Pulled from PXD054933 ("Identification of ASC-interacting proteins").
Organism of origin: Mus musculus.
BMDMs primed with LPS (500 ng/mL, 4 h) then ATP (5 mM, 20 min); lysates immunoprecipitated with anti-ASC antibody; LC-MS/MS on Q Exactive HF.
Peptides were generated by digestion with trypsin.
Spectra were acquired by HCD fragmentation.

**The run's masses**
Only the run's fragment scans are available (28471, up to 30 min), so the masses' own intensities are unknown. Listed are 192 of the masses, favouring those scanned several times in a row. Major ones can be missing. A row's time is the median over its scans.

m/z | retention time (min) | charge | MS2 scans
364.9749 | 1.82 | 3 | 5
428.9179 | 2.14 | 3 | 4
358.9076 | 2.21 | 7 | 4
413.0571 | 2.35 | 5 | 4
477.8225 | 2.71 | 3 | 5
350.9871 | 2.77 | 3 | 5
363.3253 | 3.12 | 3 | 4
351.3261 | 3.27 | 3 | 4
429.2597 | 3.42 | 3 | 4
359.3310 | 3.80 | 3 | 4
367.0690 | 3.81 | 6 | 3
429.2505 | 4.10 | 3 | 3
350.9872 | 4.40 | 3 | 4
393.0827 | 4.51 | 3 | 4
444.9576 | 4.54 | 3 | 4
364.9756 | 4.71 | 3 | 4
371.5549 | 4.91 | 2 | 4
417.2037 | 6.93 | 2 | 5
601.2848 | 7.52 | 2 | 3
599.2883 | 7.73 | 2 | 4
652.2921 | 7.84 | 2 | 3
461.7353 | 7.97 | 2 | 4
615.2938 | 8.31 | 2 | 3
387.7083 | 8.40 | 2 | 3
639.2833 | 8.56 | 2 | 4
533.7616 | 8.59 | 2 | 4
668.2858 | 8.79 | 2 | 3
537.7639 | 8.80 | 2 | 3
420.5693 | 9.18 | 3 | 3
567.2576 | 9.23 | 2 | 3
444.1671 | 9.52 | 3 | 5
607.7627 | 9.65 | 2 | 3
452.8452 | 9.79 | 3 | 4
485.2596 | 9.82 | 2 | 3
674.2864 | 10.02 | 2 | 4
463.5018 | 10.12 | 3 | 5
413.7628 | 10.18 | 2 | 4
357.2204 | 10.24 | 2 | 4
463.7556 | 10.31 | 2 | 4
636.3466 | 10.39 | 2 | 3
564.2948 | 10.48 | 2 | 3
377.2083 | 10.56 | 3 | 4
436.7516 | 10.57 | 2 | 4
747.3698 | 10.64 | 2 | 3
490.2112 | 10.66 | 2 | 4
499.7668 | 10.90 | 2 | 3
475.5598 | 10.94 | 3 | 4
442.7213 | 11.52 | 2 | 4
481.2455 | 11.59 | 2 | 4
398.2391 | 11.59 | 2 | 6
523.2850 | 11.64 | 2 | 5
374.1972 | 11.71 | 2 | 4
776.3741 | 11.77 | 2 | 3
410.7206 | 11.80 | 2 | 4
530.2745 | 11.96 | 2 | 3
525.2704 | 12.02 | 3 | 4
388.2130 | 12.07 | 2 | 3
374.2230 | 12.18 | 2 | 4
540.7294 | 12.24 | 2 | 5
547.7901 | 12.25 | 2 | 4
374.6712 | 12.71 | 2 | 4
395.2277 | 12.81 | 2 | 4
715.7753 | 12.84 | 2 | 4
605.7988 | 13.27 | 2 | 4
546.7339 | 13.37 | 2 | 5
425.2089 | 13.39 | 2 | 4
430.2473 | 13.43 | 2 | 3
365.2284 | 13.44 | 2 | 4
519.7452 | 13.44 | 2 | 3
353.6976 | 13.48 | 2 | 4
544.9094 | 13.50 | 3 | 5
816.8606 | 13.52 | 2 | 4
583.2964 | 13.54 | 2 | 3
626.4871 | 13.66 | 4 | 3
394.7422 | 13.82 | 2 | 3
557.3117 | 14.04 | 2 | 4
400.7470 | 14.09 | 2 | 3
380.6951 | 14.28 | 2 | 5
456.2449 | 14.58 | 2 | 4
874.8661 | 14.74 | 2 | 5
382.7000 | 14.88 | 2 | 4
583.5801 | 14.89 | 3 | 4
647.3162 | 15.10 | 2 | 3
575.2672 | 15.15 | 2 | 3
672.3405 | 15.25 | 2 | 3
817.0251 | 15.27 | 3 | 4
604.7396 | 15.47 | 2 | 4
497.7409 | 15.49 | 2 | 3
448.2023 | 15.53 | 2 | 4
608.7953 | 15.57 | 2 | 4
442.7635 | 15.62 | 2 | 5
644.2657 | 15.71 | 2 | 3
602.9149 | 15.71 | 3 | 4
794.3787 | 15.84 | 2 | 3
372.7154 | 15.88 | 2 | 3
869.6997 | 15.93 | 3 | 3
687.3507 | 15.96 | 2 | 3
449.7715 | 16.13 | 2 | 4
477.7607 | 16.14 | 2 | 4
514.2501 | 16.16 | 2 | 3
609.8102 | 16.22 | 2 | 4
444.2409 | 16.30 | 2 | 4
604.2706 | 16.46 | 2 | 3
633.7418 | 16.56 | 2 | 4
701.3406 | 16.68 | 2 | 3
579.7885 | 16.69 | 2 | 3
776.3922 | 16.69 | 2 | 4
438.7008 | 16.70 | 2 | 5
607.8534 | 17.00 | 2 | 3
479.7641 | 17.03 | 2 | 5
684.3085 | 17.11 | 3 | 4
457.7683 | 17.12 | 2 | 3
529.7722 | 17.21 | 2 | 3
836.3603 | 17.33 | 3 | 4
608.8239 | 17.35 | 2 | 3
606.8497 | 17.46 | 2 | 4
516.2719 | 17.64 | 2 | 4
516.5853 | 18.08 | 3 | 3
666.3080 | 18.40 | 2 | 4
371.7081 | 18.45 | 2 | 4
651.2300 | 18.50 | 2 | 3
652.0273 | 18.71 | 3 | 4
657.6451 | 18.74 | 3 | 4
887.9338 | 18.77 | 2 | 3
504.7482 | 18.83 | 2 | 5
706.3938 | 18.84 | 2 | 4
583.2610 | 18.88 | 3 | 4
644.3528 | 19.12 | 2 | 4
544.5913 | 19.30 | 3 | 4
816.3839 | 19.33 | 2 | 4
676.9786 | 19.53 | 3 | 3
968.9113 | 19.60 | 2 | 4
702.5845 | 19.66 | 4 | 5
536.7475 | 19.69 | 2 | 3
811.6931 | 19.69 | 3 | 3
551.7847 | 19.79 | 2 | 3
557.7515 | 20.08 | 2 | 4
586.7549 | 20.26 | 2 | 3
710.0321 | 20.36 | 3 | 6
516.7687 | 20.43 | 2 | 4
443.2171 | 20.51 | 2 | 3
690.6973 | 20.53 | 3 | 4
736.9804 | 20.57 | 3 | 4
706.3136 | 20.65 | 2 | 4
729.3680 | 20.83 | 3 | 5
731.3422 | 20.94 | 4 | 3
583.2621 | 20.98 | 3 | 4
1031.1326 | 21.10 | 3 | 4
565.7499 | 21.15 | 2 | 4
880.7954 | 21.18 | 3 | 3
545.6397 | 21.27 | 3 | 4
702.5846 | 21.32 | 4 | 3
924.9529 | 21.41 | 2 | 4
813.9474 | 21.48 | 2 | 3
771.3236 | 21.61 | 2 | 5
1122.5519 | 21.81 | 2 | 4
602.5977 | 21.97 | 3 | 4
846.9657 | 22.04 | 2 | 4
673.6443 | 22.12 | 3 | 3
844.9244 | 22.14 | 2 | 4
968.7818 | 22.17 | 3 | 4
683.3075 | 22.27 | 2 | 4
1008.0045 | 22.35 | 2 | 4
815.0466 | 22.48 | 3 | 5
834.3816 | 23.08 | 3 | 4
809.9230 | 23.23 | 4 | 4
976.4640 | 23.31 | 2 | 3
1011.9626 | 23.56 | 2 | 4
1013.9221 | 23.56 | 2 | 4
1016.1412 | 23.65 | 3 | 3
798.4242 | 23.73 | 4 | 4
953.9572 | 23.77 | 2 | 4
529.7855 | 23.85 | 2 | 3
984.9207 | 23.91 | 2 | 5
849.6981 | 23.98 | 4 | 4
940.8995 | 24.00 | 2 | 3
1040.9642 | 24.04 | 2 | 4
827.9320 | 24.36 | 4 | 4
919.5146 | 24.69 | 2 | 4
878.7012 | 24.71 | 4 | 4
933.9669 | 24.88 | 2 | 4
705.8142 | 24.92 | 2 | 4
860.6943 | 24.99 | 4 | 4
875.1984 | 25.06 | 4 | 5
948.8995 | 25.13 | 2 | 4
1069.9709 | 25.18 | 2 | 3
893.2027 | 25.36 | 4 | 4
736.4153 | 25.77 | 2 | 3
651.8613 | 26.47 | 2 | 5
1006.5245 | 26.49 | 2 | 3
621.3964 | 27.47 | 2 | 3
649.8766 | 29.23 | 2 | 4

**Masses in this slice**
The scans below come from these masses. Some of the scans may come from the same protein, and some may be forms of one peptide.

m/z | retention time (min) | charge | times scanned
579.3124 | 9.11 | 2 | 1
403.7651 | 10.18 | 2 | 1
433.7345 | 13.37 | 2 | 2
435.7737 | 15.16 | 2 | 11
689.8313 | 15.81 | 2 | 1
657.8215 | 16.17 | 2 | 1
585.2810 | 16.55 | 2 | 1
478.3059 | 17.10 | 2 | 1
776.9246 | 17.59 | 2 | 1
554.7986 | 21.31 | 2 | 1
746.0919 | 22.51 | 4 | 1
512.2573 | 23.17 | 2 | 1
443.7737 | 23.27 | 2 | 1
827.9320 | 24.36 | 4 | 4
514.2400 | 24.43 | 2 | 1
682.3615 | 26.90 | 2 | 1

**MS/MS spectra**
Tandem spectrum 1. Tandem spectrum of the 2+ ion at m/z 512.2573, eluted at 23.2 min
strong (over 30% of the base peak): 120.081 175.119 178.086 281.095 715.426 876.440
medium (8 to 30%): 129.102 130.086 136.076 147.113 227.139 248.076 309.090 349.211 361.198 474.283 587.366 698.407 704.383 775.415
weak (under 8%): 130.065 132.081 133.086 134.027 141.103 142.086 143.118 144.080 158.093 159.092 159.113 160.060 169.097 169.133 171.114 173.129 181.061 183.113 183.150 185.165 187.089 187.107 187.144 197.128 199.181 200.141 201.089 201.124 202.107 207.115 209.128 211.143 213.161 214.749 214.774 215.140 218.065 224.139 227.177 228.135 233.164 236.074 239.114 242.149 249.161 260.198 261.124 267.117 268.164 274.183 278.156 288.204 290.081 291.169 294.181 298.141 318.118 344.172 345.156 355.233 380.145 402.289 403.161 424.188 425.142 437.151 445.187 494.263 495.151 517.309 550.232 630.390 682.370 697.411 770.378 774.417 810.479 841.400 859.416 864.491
Proposed peptides:
1. FC[+58.0055]QLLWR (very likely, 90%)
From: Eukaryotic translation initiation factor 3 subunit B (Eif3b, Q8JZQ9)
Assignments:
ion	m/z
y(1) +R	175.119
y(2) +W	361.198
y(3) +L	474.283
y(4) +L	587.366
y(5) +Q	715.426
y(6) +C[+58.0055]	876.440
b(2) +FC[+58.0055]	309.090
b(3) +Q	437.151
b(4) +L	550.232
y(1)-NH3	158.093
y(2)-NH3	344.172
y(6)-NH3	859.416
a(2)	281.095
internal-LL-CO	199.181
internal-LL	227.177
internal-QL	242.149
internal-C[+58.0055]Q	290.081
internal-QLL	355.233
imm F	120.081
imm W	159.092

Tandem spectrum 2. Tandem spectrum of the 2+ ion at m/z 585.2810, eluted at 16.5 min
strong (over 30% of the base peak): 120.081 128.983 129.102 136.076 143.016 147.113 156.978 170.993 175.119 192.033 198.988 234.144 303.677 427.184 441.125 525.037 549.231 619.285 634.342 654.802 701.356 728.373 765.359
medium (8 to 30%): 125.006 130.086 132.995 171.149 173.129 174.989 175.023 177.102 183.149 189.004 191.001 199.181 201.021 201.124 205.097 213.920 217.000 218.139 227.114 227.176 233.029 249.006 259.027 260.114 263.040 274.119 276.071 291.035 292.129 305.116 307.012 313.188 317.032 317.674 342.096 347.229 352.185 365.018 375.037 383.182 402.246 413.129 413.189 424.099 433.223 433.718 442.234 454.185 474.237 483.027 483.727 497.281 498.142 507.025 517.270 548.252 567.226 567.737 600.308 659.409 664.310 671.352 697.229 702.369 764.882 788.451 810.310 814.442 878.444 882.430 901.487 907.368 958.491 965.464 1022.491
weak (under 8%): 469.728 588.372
Proposed peptides:
1. FGSLTM(ox)DGGLR (very likely, 90%)
From: Serine/threonine-protein kinase TBK1 (Tbk1, Q9WUN2)
Assignments:
ion	m/z
y(1) +R	175.119
y(4) +GGL	402.246
y(5) +D	517.270
y(6) +M(ox)	664.310
y(7) +T	765.359
y(7)^2+	383.182
y(8) +L	878.444
y(9) +S	965.464
y(10) +G	1022.491
b(2) +FG	205.097
b(3) +S	292.129
y(6)-CH4SO	600.308
y(7)-CH4SO	701.356
y(8)-CH4SO	814.442
y(9)-H2O^2+	474.237
y(10)-CH4SO	958.491
b(3)-H2O	274.119
a(2)	177.102
imm F	120.081

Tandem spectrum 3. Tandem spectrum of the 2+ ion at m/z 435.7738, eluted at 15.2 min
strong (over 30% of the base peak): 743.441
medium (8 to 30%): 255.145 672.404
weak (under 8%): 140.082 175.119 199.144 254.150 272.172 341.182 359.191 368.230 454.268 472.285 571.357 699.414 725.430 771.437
Proposed peptides: unknown

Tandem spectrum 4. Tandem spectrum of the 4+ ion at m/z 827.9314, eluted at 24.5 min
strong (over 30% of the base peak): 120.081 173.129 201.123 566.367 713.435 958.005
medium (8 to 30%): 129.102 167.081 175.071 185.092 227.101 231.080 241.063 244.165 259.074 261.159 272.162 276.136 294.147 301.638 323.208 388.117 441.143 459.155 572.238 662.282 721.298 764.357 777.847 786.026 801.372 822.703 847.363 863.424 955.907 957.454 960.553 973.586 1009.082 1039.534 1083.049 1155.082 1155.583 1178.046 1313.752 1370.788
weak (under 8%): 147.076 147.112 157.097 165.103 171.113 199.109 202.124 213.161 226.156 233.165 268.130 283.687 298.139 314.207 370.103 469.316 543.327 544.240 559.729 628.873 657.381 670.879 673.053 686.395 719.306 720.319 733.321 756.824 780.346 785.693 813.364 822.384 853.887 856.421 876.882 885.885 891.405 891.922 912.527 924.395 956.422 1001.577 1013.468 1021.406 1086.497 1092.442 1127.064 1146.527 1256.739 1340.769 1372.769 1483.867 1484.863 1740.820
Proposed peptides:
1. TVAPSTC[+58.0055]SKPTC[+58.0055]PPPELLGGPSVFIFPPKPK (very likely, 90%)
Assignments:
ion	m/z
y(1) +K	147.112
y(2) +P	244.165
y(4) +PK	469.316
y(5) +P	566.367
y(5)^2+	283.687
y(6) +F	713.435
y(8) +FI	973.586
y(11) +PSV	1256.739
y(11)^2+	628.873
y(12) +G	1313.752
y(12)^2+	657.381
y(13) +G	1370.788
y(14) +L	1483.867
y(18)^2+	960.553
y(19)^2+ +P	1009.082
y(19)^3+	673.053
b(2) +TV	201.123
b(3) +A	272.162
y(1)-H2O	129.102
y(2)-H2O	226.156
b(10)-NH3	1013.468
a(2)	173.129
internal-PS-CO	157.097
internal-PS-H2O	167.081
internal-VA	171.113
internal-PS	185.092
internal-PT	199.109
internal-PE	227.101
internal-C[+58.0055]P-CO	231.080
internal-FI-CO	233.165
internal-C[+58.0055]P	259.074
internal-FI	261.159
internal-PPK	323.208
internal-PSTC[+58.0055]SK	662.282
imm F	120.081
b(2) isotope	202.124
y(14) isotope	1484.863

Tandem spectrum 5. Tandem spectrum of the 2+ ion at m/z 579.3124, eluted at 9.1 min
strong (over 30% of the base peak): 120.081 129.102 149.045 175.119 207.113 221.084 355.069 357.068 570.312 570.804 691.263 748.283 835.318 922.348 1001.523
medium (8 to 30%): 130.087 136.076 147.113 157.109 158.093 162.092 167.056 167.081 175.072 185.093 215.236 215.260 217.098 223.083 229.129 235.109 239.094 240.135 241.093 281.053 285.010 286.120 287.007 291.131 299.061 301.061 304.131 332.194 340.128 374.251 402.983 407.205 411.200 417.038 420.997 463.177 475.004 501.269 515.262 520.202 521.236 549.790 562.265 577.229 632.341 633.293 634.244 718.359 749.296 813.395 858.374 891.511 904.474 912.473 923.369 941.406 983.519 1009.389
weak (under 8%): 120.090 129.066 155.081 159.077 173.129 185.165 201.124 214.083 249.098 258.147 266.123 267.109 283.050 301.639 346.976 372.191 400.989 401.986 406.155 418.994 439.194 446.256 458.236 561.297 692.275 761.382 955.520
Proposed peptides:
1. RPGGPQYGVAR (near certain, 99%)
From: Protein-tyrosine kinase 2-beta (Ptk2b, Q9QVP9)
Assignments:
ion	m/z
y(1) +R	175.119
y(9)	904.474
y(10) +P	1001.523
y(10)^2+	501.269
b(8)	813.395
b(8)^2+	407.205
b(9) +V	912.473
b(10) +A	983.519
y(1)-H2O	157.109
y(1)-NH3	158.093
y(2)-NH3	229.129
a(10)	955.520
p-H2O^2+	570.312
p-NH3^2+	570.804
imm Y	136.076

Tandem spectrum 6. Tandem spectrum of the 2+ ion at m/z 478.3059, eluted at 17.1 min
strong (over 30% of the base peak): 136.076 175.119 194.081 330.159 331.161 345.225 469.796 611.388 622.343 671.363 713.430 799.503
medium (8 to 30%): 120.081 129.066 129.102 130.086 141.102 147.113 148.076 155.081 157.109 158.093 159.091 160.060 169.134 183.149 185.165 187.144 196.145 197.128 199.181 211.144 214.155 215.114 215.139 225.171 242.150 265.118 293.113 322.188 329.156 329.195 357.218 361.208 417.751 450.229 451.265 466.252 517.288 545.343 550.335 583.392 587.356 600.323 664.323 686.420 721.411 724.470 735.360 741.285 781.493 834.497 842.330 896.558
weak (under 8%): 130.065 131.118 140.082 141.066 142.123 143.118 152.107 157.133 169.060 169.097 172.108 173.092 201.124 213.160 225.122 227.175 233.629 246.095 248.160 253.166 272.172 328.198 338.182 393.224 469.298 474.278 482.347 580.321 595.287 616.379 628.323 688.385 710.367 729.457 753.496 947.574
Proposed peptides:
1. RLVLELGR (near certain, 99%)
From: Serine/threonine-protein kinase TBK1 (Tbk1, Q9WUN2)
Assignments:
ion	m/z
y(1) +R	175.119
y(3) +LG	345.225
y(5) +LE	587.356
y(6) +V	686.420
y(7) +L	799.503
b(4)	482.347
b(5) +E	611.388
b(6) +L	724.470
b(7) +G	781.493
y(1)-H2O	157.109
y(1)-NH3	158.093
y(2)-NH3	215.114
y(3)-NH3	328.198
b(2)-NH3	253.166
a(5)	583.392
a(7)	753.496
p-H2O^2+	469.298
p-NH3^2+	469.796

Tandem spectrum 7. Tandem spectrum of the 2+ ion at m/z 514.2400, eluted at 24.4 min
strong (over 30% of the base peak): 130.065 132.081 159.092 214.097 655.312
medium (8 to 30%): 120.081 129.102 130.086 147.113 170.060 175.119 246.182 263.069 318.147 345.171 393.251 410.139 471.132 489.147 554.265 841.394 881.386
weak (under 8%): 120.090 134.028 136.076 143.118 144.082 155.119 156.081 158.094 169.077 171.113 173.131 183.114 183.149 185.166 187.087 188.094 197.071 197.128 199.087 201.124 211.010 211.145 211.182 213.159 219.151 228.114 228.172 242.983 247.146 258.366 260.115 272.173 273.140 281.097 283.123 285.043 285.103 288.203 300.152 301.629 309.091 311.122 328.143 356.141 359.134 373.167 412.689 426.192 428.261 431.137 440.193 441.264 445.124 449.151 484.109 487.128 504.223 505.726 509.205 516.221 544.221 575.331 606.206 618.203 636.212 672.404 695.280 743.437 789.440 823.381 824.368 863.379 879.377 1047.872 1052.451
Proposed peptides:
1. WWTC[+58.0055]FVK (very likely, 90%)
From: Actin-related protein 2/3 complex subunit 3 (Arpc3, Q9JM76)
Assignments:
ion	m/z
y(1) +K	147.113
y(2) +V	246.182
y(3) +F	393.251
y(4) +C[+58.0055]	554.265
y(5) +T	655.312
y(6) +W	841.394
b(2) +WW	373.167
y(1)-H2O	129.102
y(1)-NH3	130.086
y(2)-H2O	228.172
y(6)-H2O	823.381
y(6)-NH3	824.368
y(6)-NH3^2+	412.689
a(2)	345.171
p-NH3^2+	505.726
internal-TC[+58.0055]F	410.139
internal-WTC[+58.0055]-H2O	431.137
internal-WTC[+58.0055]	449.151
internal-TC[+58.0055]FV	509.205
imm F	120.081
imm W	159.092

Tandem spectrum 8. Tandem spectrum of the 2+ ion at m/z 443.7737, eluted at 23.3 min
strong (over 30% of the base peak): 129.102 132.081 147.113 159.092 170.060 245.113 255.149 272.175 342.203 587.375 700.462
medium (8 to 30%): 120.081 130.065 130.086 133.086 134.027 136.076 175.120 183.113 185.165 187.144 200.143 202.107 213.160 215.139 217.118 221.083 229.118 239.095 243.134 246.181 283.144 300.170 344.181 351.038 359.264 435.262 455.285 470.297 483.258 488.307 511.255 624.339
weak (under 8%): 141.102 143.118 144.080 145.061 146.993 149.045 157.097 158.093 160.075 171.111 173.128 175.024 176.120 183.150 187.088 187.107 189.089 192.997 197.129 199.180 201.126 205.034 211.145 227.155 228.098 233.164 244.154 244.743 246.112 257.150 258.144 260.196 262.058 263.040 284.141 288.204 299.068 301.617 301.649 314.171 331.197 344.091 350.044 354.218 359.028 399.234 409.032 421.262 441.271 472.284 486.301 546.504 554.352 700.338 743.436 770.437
Proposed peptides:
1. WLVELVK (near certain, 99%)
From: Serine/threonine-protein kinase TBK1 (Tbk1, Q9WUN2)
Assignments:
ion	m/z
y(1) +K	147.113
y(2) +V	246.181
y(3) +L	359.264
y(4) +E	488.307
y(5) +V	587.375
y(6) +L	700.462
b(2) +WL	300.170
b(3) +V	399.234
y(1)-H2O	129.102
y(1)-NH3	130.086
y(4)-H2O	470.297
a(2)	272.175
p-NH3^2+	435.262
internal-LVE	342.203
internal-VELV	441.271
internal-LVEL	455.285
imm W	159.092

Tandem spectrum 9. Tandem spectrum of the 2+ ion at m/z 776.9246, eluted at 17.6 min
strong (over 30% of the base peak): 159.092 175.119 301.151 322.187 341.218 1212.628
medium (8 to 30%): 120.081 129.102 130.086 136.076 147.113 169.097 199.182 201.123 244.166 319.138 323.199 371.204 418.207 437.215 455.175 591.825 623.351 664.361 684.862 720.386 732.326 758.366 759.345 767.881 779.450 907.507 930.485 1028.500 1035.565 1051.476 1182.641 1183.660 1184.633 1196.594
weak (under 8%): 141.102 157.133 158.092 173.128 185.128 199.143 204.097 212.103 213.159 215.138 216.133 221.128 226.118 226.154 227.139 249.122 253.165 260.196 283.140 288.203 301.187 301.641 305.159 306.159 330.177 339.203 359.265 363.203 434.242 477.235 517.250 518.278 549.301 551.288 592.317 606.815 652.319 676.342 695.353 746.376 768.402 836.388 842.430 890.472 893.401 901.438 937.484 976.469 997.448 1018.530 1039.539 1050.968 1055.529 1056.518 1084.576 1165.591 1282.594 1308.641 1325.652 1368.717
Proposed peptides:
1. LAWFQQK(fo)PGQPPK (long shot, 30%)
Assignments:
ion	m/z
y(1) +K	147.113
y(2) +P	244.166
y(3) +P	341.218
y(6) +PGQ	623.351
y(7) +K(fo)	779.450
y(8) +Q	907.507
y(9) +Q	1035.565
y(10) +F	1182.641
y(10)^2+	591.825
y(11) +W	1368.717
y(11)^2+	684.862
y(12)^2+ +A	720.386
b(2) +LA	185.128
b(3) +W	371.204
b(4) +F	518.278
b(7) +QQK(fo)	930.485
b(9) +PG	1084.576
b(10) +Q	1212.628
b(10)^2+	606.815
y(1)-H2O	129.102
y(1)-NH3	130.086
y(2)-NH3	227.139
y(8)-NH3	890.472
y(9)-NH3	1018.530
y(10)-NH3	1165.591
y(11)-NH3^2+	676.342
b(12)-NH3^2+	695.353
a(2)	157.133
a(10)	1184.633
p-NH3^2+	768.402
internal-QP	226.118
internal-PGQ	283.140
imm F	120.081
imm W	159.092

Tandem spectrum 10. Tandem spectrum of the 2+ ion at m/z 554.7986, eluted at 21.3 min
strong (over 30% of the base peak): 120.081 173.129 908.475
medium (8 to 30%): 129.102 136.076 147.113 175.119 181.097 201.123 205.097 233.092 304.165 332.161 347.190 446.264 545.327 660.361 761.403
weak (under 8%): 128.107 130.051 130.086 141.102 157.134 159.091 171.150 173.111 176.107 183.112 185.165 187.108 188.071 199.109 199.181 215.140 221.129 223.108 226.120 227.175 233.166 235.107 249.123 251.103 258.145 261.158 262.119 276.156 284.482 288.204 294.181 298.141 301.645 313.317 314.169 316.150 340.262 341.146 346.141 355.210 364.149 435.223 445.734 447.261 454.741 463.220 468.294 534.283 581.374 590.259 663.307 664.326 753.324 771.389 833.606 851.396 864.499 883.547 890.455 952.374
Proposed peptides:
1. SLFTDVVAEK (near certain, 99%)
From: Alpha-2-macroglobulin (A2M, Q7SIH1, Bos taurus), a common contaminant
Assignments:
ion	m/z
y(1) +K	147.113
y(2) +E	276.156
y(3) +A	347.190
y(4) +V	446.264
y(5) +V	545.327
y(6) +D	660.361
y(7) +T	761.403
y(8) +F	908.475
y(8)^2+	454.741
b(2) +SL	201.123
y(1)-H2O	129.102
y(1)-NH3	130.086
y(2)-H2O	258.145
y(8)-H2O	890.455
y(8)-H2O^2+	445.734
b(2)-H2O	183.112
a(2)	173.129
internal-FT-CO	221.129
internal-LF-CO	233.166
internal-FT	249.123
internal-LF	261.158
internal-TDV-H2O	298.141
internal-DVV	314.169
internal-TDV	316.150
internal-FTD-H2O	346.141
internal-FTD	364.149
internal-FTDV	463.220
imm F	120.081

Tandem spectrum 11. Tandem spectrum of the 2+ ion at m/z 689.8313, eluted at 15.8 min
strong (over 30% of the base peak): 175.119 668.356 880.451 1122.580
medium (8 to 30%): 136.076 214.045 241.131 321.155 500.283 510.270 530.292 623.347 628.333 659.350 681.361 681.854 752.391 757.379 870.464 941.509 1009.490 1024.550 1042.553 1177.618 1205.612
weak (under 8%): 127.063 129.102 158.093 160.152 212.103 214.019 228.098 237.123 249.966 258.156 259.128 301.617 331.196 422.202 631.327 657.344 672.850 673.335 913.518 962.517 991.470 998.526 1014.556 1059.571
Proposed peptides: no reliable match
A peptide near this m/z would explain some peaks: TRLEQEIATYR, charge 2, m/z 690.37; its peaks: y(1) 175.119, b(2) 258.156, b(4) 500.283, y(4) 510.270, y(5) 623.347, y(6) 752.391, b(6) 757.379, b(7) 870.464, y(7) 880.451, b(8) 941.509, y(8) 1009.490, b(9) 1042.553, y(9) 1122.580, b(10) 1205.612

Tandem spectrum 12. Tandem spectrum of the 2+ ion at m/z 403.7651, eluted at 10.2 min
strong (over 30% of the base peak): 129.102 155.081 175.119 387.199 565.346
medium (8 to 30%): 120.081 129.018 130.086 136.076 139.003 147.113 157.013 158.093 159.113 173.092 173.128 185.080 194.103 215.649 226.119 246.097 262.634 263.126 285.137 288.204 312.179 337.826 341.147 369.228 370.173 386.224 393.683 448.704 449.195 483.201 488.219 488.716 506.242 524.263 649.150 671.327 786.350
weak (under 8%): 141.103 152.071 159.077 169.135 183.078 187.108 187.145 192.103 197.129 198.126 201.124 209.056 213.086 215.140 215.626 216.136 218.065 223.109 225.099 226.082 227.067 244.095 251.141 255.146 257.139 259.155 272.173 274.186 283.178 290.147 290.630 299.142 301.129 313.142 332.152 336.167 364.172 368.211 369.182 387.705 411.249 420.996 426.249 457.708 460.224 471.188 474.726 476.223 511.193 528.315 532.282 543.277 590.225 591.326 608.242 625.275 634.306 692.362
Proposed peptides:
1. KIPVPPR (toss-up, 50%)
From: Eukaryotic translation initiation factor 2 subunit 3, X-linked (Eif2s3x, Q9Z0N1), if the peptide is right
Assignments:
ion	m/z
y(1) +R	175.119
y(2) +P	272.173
y(3) +P	369.228
y(5) +PV	565.346
y(5)^2+	283.178
y(1)-NH3	158.093
y(2)-NH3	255.146

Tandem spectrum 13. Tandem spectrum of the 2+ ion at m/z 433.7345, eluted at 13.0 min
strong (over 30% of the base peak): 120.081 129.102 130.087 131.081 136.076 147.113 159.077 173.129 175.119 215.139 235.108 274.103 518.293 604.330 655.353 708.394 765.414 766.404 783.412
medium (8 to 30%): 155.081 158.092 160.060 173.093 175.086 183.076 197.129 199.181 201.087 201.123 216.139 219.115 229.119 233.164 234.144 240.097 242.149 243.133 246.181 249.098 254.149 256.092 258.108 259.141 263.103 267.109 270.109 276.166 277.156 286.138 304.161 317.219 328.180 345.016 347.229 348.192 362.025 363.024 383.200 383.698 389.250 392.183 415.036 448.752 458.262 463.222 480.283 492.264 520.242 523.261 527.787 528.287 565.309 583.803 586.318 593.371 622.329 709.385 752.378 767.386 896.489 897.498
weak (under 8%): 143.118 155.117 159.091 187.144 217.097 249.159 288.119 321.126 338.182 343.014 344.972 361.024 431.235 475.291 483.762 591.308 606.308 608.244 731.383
Proposed peptides:
1. TGDLYAVK (near certain, 99%)
From: Serine/threonine-protein kinase TBK1 (Tbk1, Q9WUN2)
Assignments:
ion	m/z
y(1) +K	147.113
y(2) +V	246.181
y(3) +A	317.219
y(4) +Y	480.283
y(5) +L	593.371
y(6) +D	708.394
y(7) +G	765.414
b(2) +TG	159.077
b(3) +D	274.103
y(1)-H2O	129.102
y(1)-NH3	130.087
b(3)-H2O	256.092
a(2)	131.081
internal-GDL	286.138
internal-LYA	348.192
internal-DLY	392.183
internal-DLYA	463.222
imm Y	136.076

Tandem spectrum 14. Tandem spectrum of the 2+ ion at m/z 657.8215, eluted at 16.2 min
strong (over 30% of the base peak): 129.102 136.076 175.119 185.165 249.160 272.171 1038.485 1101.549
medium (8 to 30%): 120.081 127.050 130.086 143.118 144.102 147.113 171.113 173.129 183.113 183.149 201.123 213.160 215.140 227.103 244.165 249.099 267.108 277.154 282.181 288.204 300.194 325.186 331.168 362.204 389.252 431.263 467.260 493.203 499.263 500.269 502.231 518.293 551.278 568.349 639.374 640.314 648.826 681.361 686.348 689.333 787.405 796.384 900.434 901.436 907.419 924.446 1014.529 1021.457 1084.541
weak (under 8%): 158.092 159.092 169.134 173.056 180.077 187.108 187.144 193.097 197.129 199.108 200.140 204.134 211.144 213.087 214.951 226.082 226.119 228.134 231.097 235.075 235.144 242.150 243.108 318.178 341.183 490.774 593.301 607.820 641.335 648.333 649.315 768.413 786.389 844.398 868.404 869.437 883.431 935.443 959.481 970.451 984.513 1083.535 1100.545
Proposed peptides:
1. YLNQDYETLR (near certain, 99%)
From: Calpain-2 catalytic subunit (Capn2, O08529)
Assignments:
ion	m/z
y(1) +R	175.119
y(2) +L	288.204
y(3) +T	389.252
y(4) +E	518.293
y(5) +Y	681.361
y(5)^2+	341.183
y(6) +D	796.384
y(7) +Q	924.446
y(8) +N	1038.485
b(2) +YL	277.154
y(1)-NH3	158.092
y(7)-NH3	907.419
y(8)-NH3	1021.457
b(4)-NH3	502.231
a(2)	249.160
p-NH3^2+	649.315
imm Y	136.076
Another precursor seems to contribute: VLSLNTWHGGTK, charge 2, m/z 656.85; its peaks: y(1) 147.113, b(2) 213.160, b(3) 300.194, y(4) 362.204, y(5) 499.263, y(7) 786.389, y(8) 900.434, y(10) 1100.545

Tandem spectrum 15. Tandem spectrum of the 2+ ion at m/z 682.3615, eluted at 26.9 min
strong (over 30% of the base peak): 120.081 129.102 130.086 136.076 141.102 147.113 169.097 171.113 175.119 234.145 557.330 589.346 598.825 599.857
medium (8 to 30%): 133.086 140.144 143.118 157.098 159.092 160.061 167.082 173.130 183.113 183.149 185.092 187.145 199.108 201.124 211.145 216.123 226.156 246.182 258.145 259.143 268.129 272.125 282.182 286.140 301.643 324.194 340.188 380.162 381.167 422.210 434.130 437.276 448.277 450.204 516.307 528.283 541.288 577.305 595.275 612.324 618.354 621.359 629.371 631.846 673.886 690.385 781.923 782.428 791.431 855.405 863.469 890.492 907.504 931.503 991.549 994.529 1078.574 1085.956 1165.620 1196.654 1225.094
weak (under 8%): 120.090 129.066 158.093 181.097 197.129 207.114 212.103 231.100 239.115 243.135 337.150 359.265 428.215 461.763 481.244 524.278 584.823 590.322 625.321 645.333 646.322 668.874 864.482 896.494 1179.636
Proposed peptides:
1. TPSSTVTLGC[+58.0055]LVK (very likely, 90%)
Assignments:
ion	m/z
y(1) +K	147.113
y(2) +V	246.182
y(3) +L	359.265
y(5) +GC[+58.0055]	577.305
y(6) +L	690.385
y(7) +T	791.431
y(8) +V	890.492
y(9) +T	991.549
y(10) +S	1078.574
y(11) +S	1165.620
y(12)^2+ +P	631.846
b(2) +TP	199.108
b(3) +S	286.140
y(1)-H2O	129.102
y(1)-NH3	130.086
b(2)-H2O	181.097
b(3)-H2O	268.129
a(2)	171.113
a(3)	258.145
internal-PSS	272.125

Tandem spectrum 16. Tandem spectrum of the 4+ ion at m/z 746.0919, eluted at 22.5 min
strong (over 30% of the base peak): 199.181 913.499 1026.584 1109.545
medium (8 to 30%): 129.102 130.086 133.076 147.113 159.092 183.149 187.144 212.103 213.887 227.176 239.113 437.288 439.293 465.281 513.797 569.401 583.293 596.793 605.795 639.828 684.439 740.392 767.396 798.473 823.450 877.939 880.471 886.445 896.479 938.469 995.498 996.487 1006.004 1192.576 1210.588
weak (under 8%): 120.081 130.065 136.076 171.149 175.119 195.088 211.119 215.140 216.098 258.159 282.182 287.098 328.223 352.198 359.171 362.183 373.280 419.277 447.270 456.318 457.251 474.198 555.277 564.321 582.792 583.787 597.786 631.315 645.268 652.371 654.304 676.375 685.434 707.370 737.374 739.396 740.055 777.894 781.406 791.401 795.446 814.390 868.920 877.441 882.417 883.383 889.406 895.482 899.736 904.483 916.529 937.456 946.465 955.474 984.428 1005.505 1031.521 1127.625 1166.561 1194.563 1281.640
Proposed peptides: no confident match

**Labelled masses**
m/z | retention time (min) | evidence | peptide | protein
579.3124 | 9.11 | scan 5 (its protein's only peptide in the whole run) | RPGGPQYGVAR | Ptk2b (rests on one peptide)
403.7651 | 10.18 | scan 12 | KIPVPPR (uncertain) | Eif2s3x, if the peptide is right
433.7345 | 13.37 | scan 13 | TGDLYAVK | Tbk1
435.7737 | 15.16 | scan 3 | no label | -
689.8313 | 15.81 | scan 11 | no label | -
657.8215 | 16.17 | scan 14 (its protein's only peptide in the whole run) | YLNQDYETLR | Capn2 (rests on one peptide)
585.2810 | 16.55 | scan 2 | FGSLTM(ox)DGGLR | Tbk1
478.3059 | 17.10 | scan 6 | RLVLELGR | Tbk1
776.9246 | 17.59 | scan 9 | LAWFQQK(fo)PGQPPK (only a guess) | -
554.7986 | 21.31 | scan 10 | SLFTDVVAEK | A2M of Bos taurus, a contaminant
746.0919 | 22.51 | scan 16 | no label | -
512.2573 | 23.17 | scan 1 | FC[+58.0055]QLLWR | Eif3b
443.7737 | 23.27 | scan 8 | WLVELVK | Tbk1
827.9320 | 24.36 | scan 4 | TVAPSTC[+58.0055]SKPTC[+58.0055]PPPELLGGPSVFIFPPKPK | -
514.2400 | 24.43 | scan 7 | WWTC[+58.0055]FVK | Arpc3
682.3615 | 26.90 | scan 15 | TPSSTVTLGC[+58.0055]LVK | -

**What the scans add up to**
- Scans 2, 6, 8 and 13: 4 peptides of Serine/threonine-protein kinase TBK1 (Tbk1, Q9WUN2). These scans cover residues 31-38, 358-365, 445-451 and 714-724 of its 729 residues.